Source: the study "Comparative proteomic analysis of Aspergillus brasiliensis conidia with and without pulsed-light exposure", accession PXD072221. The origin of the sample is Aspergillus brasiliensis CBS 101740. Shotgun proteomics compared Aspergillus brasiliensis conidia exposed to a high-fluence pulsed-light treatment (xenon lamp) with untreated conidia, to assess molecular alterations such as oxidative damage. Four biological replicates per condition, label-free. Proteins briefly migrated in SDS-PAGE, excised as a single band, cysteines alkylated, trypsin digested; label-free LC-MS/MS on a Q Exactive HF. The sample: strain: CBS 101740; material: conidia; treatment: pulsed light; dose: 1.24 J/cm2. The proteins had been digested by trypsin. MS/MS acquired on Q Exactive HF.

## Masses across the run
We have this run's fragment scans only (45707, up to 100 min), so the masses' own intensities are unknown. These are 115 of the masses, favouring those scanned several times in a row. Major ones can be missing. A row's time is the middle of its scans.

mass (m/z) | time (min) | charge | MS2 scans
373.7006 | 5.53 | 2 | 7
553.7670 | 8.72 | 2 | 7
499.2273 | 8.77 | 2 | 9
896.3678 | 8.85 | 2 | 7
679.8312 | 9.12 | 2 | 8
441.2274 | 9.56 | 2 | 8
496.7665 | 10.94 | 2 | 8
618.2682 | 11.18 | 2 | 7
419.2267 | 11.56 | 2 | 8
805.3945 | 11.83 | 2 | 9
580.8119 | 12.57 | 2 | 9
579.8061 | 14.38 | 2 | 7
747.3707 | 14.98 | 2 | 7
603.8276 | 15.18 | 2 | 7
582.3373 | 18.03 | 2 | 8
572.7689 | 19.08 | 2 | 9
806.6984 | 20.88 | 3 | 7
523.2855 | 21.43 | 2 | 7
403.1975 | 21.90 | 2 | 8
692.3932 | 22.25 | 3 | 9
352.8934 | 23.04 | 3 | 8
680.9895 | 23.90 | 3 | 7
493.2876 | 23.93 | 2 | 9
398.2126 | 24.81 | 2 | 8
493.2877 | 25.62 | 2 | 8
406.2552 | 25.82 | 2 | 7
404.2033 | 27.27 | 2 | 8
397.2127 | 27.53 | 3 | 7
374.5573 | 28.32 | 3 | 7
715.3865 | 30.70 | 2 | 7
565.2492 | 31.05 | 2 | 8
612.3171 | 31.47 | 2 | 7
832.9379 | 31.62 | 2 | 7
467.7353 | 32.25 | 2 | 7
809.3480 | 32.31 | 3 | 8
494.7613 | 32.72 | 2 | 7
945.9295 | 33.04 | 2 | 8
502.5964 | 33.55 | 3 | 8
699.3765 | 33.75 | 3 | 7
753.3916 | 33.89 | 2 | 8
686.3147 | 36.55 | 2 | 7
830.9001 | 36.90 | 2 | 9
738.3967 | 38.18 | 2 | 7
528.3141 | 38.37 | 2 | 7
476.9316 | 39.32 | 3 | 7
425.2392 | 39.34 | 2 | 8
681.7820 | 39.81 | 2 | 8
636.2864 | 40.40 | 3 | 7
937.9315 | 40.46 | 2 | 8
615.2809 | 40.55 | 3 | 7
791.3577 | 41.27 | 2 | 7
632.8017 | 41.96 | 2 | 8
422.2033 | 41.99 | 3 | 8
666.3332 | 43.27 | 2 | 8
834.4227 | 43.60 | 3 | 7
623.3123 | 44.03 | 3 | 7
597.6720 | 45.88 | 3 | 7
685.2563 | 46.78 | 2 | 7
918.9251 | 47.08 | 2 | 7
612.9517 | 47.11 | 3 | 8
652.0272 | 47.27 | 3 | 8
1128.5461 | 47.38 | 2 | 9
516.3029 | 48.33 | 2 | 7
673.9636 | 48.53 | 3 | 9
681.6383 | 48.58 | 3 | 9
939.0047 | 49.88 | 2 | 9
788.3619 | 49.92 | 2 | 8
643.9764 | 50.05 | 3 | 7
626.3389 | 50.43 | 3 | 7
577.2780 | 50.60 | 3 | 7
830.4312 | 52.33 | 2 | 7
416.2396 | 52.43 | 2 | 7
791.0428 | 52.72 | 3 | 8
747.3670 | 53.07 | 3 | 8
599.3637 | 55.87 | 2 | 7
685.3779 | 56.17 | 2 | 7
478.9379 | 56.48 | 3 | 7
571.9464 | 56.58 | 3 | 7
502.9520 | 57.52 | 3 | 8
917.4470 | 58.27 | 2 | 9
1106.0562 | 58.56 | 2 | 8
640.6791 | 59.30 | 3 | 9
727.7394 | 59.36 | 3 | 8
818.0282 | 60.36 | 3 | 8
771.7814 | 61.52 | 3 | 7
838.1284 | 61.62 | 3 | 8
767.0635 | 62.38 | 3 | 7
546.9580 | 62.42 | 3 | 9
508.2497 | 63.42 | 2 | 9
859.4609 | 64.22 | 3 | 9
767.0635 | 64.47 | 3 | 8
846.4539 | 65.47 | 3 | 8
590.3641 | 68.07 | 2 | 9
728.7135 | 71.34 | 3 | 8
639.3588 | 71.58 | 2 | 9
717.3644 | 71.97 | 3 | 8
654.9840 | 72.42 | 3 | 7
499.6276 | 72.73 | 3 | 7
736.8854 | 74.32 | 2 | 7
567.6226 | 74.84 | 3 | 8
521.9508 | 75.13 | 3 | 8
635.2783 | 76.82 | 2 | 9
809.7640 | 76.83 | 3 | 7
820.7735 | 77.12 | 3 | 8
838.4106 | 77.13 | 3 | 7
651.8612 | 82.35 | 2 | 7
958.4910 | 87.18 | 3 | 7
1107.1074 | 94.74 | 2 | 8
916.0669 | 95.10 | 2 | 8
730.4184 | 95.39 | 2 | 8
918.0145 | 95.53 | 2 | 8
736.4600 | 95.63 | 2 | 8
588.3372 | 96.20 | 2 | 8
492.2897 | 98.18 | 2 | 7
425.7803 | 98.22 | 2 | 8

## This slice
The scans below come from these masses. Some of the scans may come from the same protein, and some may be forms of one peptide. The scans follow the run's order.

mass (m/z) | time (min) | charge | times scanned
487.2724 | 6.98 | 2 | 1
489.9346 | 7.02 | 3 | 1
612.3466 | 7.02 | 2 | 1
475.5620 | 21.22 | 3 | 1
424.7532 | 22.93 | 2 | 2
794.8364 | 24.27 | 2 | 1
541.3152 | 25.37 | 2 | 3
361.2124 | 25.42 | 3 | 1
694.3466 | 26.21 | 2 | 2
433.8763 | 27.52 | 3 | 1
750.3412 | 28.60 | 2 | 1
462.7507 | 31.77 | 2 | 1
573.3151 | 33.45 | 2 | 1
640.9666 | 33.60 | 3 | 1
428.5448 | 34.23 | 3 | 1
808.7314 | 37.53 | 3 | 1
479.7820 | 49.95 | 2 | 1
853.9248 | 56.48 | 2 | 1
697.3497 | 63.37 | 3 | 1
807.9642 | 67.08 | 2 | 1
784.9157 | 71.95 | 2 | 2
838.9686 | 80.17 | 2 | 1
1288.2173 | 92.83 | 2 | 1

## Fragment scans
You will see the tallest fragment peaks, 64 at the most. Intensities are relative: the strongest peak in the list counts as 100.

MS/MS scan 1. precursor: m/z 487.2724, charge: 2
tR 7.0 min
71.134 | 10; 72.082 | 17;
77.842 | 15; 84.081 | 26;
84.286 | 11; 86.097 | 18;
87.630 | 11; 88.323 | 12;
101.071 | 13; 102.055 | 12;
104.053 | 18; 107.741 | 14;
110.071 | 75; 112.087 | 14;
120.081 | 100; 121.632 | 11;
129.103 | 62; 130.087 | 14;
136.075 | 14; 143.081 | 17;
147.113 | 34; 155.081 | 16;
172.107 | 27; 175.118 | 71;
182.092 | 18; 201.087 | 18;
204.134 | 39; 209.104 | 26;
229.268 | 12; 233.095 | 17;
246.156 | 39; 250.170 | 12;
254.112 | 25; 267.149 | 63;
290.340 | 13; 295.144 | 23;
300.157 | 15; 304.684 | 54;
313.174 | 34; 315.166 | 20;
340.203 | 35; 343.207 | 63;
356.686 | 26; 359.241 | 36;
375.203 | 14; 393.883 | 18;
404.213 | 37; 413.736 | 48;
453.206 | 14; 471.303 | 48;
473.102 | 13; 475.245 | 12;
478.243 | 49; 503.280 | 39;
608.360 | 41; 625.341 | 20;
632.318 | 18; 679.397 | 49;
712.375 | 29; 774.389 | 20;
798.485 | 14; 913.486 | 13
Matched peaks: 175.12 (y1 +R); 246.16 (y2 +A); 343.21 (y3 +P); 471.30 (y4 +K); 608.36 (y5 +H); 304.68 (y5^2); 679.40 (y6 +A); 340.20 (y6^2); 413.74 (y7^2 +F); 295.14 (b2 +FF); 267.15 (a2); 209.10 (int(AH)); 84.08 (immonium K-NH3); 110.07 (immonium H); 112.09 (immonium R-NH3); 120.08 (immonium F)
Proposed peptide: FFAHKPAR (confidence 99%)

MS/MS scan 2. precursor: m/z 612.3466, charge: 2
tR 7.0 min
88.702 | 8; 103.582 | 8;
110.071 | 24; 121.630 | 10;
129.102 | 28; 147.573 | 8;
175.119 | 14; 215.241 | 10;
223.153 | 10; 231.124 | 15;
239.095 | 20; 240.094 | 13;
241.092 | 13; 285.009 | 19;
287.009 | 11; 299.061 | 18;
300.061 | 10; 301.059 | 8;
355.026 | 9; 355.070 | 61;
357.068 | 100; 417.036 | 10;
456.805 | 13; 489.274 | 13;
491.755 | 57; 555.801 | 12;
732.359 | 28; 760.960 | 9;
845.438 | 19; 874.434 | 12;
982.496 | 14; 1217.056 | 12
Matched peaks: 175.12 (y1 +R); 489.27 (y5); 732.36 (y7 +QD); 845.44 (y8 +I); 982.50 (y9 +H); 491.76 (y9^2); 555.80 (y10^2 +K); 110.07 (immonium H)
Proposed peptide: IKHIQDASGVR (confidence 99%)

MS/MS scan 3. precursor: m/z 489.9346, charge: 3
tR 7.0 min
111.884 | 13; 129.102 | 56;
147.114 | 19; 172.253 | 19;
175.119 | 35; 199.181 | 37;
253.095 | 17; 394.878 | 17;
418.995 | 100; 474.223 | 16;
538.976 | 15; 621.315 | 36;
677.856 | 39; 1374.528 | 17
Matched peaks: -
Proposed peptide: no peptide assigned

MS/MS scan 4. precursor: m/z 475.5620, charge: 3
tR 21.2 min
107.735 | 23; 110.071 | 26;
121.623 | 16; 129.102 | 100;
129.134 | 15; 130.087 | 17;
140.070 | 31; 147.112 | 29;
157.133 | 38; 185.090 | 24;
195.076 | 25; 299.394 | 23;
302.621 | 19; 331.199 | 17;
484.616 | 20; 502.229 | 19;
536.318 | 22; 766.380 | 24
Matched peaks: -
Proposed peptide: not identified

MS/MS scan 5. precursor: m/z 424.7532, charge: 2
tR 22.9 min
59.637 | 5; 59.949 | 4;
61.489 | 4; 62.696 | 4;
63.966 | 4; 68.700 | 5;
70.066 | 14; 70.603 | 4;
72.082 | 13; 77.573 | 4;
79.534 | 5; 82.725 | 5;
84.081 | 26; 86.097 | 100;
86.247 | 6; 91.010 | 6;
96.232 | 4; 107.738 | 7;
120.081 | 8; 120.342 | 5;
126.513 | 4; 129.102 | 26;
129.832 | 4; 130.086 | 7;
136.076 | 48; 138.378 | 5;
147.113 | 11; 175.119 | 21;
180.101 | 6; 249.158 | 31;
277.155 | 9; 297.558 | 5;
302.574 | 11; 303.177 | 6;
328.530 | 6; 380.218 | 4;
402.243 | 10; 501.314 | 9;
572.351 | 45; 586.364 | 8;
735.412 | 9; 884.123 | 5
Matched peaks: 175.12 (y1 +R); 303.18 (y2 +Q); 402.24 (y3 +V); 501.31 (y4 +V); 572.35 (y5 +A); 735.41 (y6 +Y); 277.16 (b2 +IY); 249.16 (a2); 72.08 (immonium V); 86.10 (immonium L/I); 136.08 (immonium Y)
Proposed peptide: IYAVVQR (confidence 99%)

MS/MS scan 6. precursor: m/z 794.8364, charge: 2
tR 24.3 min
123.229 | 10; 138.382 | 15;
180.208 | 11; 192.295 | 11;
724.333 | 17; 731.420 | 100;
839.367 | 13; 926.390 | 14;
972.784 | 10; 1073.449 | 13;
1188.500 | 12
Matched peaks: 724.33 (y7); 839.37 (y8 +D); 926.39 (y9 +S); 1073.45 (y10 +F); 1188.50 (y11 +D)
Proposed peptide: TGNGADFSDQSGGYGR (confidence 90%)

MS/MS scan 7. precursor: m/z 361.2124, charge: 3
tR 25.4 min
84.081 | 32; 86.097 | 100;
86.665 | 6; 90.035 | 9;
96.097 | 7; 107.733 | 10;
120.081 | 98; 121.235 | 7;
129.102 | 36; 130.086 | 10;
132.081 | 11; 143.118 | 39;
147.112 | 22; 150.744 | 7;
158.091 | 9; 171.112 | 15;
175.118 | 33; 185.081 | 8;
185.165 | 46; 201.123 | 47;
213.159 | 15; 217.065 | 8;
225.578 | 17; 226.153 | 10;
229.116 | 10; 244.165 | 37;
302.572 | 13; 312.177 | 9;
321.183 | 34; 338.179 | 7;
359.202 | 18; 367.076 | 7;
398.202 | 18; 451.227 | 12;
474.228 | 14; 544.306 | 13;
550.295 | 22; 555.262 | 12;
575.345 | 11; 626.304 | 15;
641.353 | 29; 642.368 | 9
Matched peaks: 147.11 (y1 +K); 244.17 (y2 +P); 544.31 (y5 +DGK); 641.35 (y6 +P); 321.18 (y6^2); 213.16 (b2 +VL); 129.10 (y1-H2O); 130.09 (y1-NH3); 226.15 (y2-H2O); 312.18 (y6-H2O^2); 185.17 (a2); 398.20 (int(PDGK)); 84.08 (immonium K-NH3); 86.10 (immonium L/I)
Proposed peptide: VLDIPDGKPK (confidence 98%)

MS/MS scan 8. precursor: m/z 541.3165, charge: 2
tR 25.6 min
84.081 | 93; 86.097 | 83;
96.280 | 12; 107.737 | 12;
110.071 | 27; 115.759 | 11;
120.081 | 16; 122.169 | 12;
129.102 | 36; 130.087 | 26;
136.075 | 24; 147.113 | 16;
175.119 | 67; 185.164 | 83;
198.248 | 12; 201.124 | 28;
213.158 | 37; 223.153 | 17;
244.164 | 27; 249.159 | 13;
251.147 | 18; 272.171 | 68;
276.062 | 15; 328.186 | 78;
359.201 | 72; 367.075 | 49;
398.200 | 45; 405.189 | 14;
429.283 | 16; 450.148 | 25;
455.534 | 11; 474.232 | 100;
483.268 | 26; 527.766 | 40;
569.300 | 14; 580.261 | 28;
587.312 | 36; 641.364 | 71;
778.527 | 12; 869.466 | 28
The same neutral mass as scan 7, in a different charge state and at about the same time. Shared peaks include that scan's b2, y1, y2 and y6.
Matched peaks: 147.11 (y1 +K); 244.16 (y2 +P); 429.28 (y4 +GK); 641.36 (y6 +PD); 869.47 (y8 +DI); 213.16 (b2 +VL); 328.19 (b3 +D); 129.10 (y1-H2O); 130.09 (y1-NH3); 483.27 (y9-NH3^2); 185.16 (a2); 398.20 (int(PDGK)); 84.08 (immonium K-NH3); 86.10 (immonium L/I)
Proposed peptide: VLDIPDGKPK (confidence 99%)

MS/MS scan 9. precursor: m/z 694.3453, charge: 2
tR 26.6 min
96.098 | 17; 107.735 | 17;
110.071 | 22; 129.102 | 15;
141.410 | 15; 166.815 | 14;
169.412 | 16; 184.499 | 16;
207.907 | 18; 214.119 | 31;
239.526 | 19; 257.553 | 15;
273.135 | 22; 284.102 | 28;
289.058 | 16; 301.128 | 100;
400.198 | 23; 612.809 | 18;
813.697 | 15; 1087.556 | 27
Matched peaks: 1087.56 (y9); 612.81 (y10^2 +H); 301.13 (b2 +YH); 400.20 (b3 +V); 129.10 (y1-H2O); 273.14 (a2); 110.07 (immonium H)
Proposed peptide: YHVDVQEEQLK (confidence 90%)

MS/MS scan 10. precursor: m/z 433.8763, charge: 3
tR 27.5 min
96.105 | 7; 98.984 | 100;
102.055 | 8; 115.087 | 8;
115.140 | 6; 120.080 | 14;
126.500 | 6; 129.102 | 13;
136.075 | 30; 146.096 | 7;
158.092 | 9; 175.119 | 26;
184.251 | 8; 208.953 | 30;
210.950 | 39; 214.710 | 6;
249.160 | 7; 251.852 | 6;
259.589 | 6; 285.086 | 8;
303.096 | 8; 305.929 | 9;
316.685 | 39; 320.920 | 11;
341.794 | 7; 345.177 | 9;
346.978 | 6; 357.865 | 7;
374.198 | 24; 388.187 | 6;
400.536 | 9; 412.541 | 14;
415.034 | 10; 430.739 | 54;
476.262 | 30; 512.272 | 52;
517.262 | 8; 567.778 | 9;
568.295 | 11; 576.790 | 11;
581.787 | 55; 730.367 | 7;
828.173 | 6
Matched peaks: 175.12 (y1 +R); 476.26 (y4 +PGF); 316.69 (y5^2 +R); 374.20 (y6^2 +D); 430.74 (y7^2 +L); 512.27 (y8^2 +Y); 576.79 (y9^2 +E); 158.09 (y1-NH3); 730.37 (y6-NH3); 412.54 (parent-CH4SO^3); 102.06 (immonium E); 120.08 (immonium F); 136.08 (immonium Y)
Proposed peptide: M(+15.99)EYLDRPGFR (confidence 99%)

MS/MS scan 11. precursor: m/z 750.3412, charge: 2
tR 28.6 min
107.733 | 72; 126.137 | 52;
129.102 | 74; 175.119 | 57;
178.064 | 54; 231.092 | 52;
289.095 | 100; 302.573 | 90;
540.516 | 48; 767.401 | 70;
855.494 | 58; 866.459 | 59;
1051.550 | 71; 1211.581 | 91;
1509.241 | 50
Matched peaks: 175.12 (y1 +R); 767.40 (y6); 866.46 (y7 +V); 1051.55 (y9 +GQ); 1211.58 (y10 +C(+57.02)); 289.10 (b2 +C(+57.02)Q)
Proposed peptide: C(+57.02)QC(+57.02)GQVTYQLSR (confidence 90%)

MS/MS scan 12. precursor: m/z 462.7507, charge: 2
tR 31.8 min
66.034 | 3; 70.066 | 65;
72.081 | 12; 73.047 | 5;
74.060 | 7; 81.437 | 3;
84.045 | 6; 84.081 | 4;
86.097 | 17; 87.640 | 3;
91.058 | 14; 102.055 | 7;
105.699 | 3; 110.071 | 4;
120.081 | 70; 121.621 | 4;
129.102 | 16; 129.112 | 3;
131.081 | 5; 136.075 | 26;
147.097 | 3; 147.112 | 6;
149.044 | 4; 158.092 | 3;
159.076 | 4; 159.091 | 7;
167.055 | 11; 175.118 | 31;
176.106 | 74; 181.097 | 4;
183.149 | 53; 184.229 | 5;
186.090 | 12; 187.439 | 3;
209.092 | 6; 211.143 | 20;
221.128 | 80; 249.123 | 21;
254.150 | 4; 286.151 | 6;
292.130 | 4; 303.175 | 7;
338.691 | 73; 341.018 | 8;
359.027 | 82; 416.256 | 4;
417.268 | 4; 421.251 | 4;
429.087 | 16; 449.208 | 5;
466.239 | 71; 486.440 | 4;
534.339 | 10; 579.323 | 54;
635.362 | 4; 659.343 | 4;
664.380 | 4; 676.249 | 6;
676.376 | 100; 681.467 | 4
Matched peaks: 175.12 (y1 +R); 303.18 (y2 +Q); 466.24 (y3 +Y); 579.32 (y4 +L); 676.38 (y5 +P); 338.69 (y5^2); 249.12 (b2 +FT); 158.09 (y1-NH3); 286.15 (y2-NH3); 449.21 (y3-NH3); 659.34 (y5-NH3); 221.13 (a2); 183.15 (int(PL-CO)); 211.14 (int(PL)); 292.13 (int(YQ)); 70.07 (immonium P); 74.06 (immonium T); 84.05 (immonium Q-NH3); 86.10 (immonium L/I); 120.08 (immonium F); 129.11 (immonium R); 136.08 (immonium Y)
Proposed peptide: FTPLYQR (confidence 98%)

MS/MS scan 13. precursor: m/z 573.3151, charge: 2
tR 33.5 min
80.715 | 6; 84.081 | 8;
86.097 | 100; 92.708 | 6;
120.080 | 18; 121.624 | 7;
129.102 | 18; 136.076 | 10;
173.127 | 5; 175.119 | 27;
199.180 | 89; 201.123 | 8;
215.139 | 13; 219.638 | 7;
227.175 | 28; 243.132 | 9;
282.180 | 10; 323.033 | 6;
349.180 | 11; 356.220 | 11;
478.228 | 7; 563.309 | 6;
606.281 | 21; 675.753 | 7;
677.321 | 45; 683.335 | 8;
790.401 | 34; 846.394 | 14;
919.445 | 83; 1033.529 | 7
Matched peaks: 175.12 (y1 +R); 349.18 (y3 +SS); 478.23 (y4 +E); 606.28 (y5 +Q); 677.32 (y6 +A); 790.40 (y7 +L); 919.45 (y8 +E); 227.18 (b2 +LI); 356.22 (b3 +E); 199.18 (a2); 215.14 (int(IE-CO)); 243.13 (int(IE)); 86.10 (immonium L/I)
Proposed peptide: LIELAQESSR (confidence 90%)

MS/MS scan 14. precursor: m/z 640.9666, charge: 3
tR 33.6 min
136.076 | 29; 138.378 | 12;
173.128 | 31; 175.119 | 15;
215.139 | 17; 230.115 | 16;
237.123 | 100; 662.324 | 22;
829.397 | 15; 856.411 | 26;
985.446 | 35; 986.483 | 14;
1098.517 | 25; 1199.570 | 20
Matched peaks: 175.12 (y1 +R); 662.32 (y5); 856.41 (y7 +GH); 985.45 (y8 +E); 1098.52 (y9 +L); 1199.57 (y10 +T); 237.12 (a2); 215.14 (int(TL)); 230.12 (int(TQ)); 136.08 (immonium Y)
Proposed peptide: TYNNTQTLEGHSDWVR (confidence 90%)

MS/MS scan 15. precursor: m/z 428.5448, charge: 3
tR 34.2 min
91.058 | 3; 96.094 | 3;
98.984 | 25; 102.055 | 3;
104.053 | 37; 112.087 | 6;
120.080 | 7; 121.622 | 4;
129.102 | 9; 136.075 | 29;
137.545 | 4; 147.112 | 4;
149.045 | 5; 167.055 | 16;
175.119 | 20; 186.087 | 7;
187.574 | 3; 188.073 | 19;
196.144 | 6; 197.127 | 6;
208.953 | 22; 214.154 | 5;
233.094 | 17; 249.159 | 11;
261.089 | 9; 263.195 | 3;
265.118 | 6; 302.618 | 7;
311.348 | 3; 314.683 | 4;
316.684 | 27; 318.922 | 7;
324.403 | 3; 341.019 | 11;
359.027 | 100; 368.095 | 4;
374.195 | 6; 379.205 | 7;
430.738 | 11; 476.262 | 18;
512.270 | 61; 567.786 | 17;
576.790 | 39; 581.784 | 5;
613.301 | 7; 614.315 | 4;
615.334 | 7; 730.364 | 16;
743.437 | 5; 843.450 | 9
Against scan 10, the neutral mass is about 15.99 Da lighter. The peaks in common include scan 10's y1, y4, y5^2, y6^2, y7^2, y8^2 and y9^2.
Matched peaks: 175.12 (y1 +R); 379.21 (y3 +GF); 476.26 (y4 +P); 316.68 (y5^2 +R); 374.20 (y6^2 +D); 430.74 (y7^2 +L); 512.27 (y8^2 +Y); 576.79 (y9^2 +E); 261.09 (b2 +ME); 615.33 (y5-NH3); 730.36 (y6-NH3); 843.45 (y7-NH3); 567.79 (y9-H2O^2); 233.09 (a2); 102.06 (immonium E); 104.05 (immonium M); 112.09 (immonium R-NH3); 120.08 (immonium F); 136.08 (immonium Y)
Proposed peptide: MEYLDRPGFR (confidence 99%)

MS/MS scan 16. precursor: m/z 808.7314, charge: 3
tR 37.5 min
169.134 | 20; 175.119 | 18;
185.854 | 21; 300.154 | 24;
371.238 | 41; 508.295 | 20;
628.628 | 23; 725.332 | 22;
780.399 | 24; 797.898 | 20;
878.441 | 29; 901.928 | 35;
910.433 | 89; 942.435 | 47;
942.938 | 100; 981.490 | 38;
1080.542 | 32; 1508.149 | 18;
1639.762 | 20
Matched peaks: 175.12 (y1 +R); 371.24 (y3 +PV); 508.30 (y4 +H); 780.40 (y7 +NGT); 981.49 (y9 +SN); 1080.54 (y10 +V); 942.44 (y18^2); 300.15 (int(LEG)); 942.94 (y18^2 M+1)
Proposed peptide: GLLEGAPQM(+15.99)GM(+15.99)GGIVSNNGTHPVR (confidence 90%)

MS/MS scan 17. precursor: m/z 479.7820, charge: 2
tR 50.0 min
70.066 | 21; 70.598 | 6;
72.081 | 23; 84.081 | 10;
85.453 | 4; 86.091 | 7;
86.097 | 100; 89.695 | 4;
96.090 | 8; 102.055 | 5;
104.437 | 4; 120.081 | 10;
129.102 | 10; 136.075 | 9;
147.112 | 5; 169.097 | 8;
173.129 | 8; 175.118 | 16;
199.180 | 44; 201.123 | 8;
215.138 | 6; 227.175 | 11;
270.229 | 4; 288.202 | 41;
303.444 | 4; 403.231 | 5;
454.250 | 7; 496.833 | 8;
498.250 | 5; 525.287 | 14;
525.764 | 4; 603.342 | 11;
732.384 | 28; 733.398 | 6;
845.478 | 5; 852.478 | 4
Matched peaks: 175.12 (y1 +R); 288.20 (y2 +I); 403.23 (y3 +D); 603.34 (y5 +SI); 732.38 (y6 +E); 845.48 (y7 +L); 227.18 (b2 +LL); 199.18 (a2); 173.13 (int(SI-CO)); 201.12 (int(SI)); 86.10 (immonium L/I); 102.06 (immonium E)
Proposed peptide: LLESIDIR (confidence 90%); else LLTEVVER (confidence 10%)
More than one peptide fits the precursor and some of the fragments.

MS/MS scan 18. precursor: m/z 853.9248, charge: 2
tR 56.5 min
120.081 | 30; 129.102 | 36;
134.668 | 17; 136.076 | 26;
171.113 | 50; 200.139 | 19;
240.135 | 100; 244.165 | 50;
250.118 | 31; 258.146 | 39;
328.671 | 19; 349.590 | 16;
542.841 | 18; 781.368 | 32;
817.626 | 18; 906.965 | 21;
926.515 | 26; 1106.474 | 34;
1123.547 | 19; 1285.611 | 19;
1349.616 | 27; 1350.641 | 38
Matched peaks: -
Proposed peptide: unidentified

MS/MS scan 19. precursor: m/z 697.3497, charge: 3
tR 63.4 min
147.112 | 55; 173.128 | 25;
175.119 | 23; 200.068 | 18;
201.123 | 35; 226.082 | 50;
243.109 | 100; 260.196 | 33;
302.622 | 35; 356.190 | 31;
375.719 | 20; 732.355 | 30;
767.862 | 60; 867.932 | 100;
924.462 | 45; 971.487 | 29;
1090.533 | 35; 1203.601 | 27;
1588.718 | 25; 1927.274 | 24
Matched peaks: 147.11 (y1 +K); 260.20 (y2 +L); 1090.53 (y9); 1203.60 (y10 +I); 732.36 (y12^2 +EM); 767.86 (y13^2 +A); 867.93 (y15^2 +SL); 924.46 (y16^2 +I); 243.11 (b2 +NQ); 356.19 (b3 +I); 971.49 (y8-H2O); 226.08 (b2-NH3); 173.13 (int(IS-CO)); 201.12 (int(IS))
Proposed peptide: NQISLAEMITERDEEALK (confidence 90%)

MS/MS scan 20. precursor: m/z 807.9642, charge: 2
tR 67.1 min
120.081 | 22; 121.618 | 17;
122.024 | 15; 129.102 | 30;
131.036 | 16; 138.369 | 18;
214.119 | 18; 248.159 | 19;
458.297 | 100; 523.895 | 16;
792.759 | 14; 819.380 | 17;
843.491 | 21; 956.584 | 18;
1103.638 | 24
Matched peaks: 248.16 (y2 +TK); 458.30 (y4 +PL); 843.49 (y8); 956.58 (y9 +L); 1103.64 (y10 +F); 214.12 (b2 +VN); 129.10 (y1-H2O); 120.08 (immonium F)
Proposed peptide: VNGQIFLSGQIPLTK (confidence 90%)

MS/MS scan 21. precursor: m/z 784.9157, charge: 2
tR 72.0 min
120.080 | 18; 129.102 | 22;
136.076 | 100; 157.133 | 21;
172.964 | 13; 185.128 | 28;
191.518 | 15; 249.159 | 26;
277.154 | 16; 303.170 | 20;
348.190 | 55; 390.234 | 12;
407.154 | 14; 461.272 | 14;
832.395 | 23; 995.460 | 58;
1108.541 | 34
Matched peaks: 832.40 (y7); 995.46 (y8 +Y); 1108.54 (y9 +L); 185.13 (b2 +AL); 348.19 (b3 +Y); 461.27 (b4 +L); 129.10 (y1-H2O); 157.13 (a2); 249.16 (int(LY-CO)); 277.15 (int(LY)); 390.23 (int(LYL)); 407.15 (int(YEN)); 136.08 (immonium Y)
Proposed peptide: ALYLLYENLEAEK (confidence 90%)

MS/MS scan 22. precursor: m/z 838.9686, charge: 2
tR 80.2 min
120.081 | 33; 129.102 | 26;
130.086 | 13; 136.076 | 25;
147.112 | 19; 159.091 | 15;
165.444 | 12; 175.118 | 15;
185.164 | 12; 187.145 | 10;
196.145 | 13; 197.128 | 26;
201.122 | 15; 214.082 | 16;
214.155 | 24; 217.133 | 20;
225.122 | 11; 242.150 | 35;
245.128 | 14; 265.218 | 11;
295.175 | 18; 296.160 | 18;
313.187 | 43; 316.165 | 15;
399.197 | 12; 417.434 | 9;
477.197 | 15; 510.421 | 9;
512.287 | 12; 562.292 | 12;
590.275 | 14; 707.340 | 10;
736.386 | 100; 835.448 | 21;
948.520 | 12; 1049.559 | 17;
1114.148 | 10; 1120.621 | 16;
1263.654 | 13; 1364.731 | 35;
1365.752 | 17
Matched peaks: -
Proposed peptide: unknown

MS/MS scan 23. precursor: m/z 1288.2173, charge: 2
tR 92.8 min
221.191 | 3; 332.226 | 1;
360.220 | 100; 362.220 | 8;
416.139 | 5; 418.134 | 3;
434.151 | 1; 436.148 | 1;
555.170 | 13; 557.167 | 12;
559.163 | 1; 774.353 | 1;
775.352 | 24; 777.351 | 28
Matched peaks: -
Proposed peptide: unassigned

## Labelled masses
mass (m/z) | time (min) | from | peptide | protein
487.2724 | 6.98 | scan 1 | FFAHKPAR | YjgF-like protein (A0A1L9U4K4)
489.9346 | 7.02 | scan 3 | unassigned | -
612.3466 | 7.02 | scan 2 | IKHIQDASGVR | K Homology domain-containing protein (A0A1L9UMA1)
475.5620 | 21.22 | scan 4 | unassigned | -
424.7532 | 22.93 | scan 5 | IYAVVQR | Gfo/Idh/MocA-like oxidoreductase N-terminal domain-containing protein (A0A1L9UAE0)
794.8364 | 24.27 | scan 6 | TGNGADFSDQSGGYGR | K Homology domain-containing protein (A0A1L9UMA1)
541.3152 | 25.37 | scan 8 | VLDIPDGKPK | CENP-V/GFA domain-containing protein (A0A1L9UVM2)
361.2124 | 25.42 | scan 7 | VLDIPDGKPK | CENP-V/GFA domain-containing protein (A0A1L9UVM2)
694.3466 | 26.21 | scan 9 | YHVDVQEEQLK | Gfo/Idh/MocA-like oxidoreductase N-terminal domain-containing protein (A0A1L9UAE0)
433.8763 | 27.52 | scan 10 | M(+15.99)EYLDRPGFR | Nucleosome assembly protein (A0A1L9UAT6)
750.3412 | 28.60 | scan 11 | C(+57.02)QC(+57.02)GQVTYQLSR | CENP-V/GFA domain-containing protein (A0A1L9UVM2)
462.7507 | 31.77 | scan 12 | FTPLYQR | Nucleosome assembly protein (A0A1L9UAT6)
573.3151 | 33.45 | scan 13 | LIELAQESSR | Gfo/Idh/MocA-like oxidoreductase N-terminal domain-containing protein (A0A1L9UAE0)
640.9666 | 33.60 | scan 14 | TYNNTQTLEGHSDWVR | Protein transport protein SEC13 (A0A1L9UIG1)
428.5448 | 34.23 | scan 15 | MEYLDRPGFR | Nucleosome assembly protein (A0A1L9UAT6)
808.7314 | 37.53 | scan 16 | GLLEGAPQM(+15.99)GM(+15.99)GGIVSNNGTHPVR | K Homology domain-containing protein (A0A1L9UMA1)
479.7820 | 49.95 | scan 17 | LLESIDIR | Proteasome subunit beta (A0A1L9UGI7)
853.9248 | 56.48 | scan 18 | unassigned | -
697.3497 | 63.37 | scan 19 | NQISLAEMITERDEEALK | Nucleosome assembly protein (A0A1L9UAT6)
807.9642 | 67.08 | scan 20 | VNGQIFLSGQIPLTK | YjgF-like protein (A0A1L9U4K4)
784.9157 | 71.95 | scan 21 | ALYLLYENLEAEK | K Homology domain-containing protein (A0A1L9UMA1)
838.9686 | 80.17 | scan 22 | unassigned | -
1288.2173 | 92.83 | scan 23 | unassigned | -

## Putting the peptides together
- Scans 1 and 20: 2 peptides of YjgF-like protein (ASPBRDRAFT_35041, A0A1L9U4K4). These scans cover residues 26-40 and 97-104 of its 126 residues.
- Scans 2, 6, 16 and 21: 4 peptides of K Homology domain-containing protein (ASPBRDRAFT_124510, A0A1L9UMA1). These scans cover residues 109-132, 151-161, 243-258 and 340-352 of its 360 residues.
- Scans 5, 9 and 13: 3 peptides of Gfo/Idh/MocA-like oxidoreductase N-terminal domain-containing protein (ASPBRDRAFT_57958, A0A1L9UAE0). These scans cover residues 33-39, 262-272 and 344-353 of its 360 residues.
- Scans 7, 8 and 11: 2 peptides of CENP-V/GFA domain-containing protein (ASPBRDRAFT_51451, A0A1L9UVM2). These scans cover residues 56-67 and 179-188 of its 207 residues.
- Scans 10, 12, 15 and 19: 3 peptides of Nucleosome assembly protein (ASPBRDRAFT_659363, A0A1L9UAT6). These scans cover residues 125-131, 188-205 and 212-221 of its 402 residues.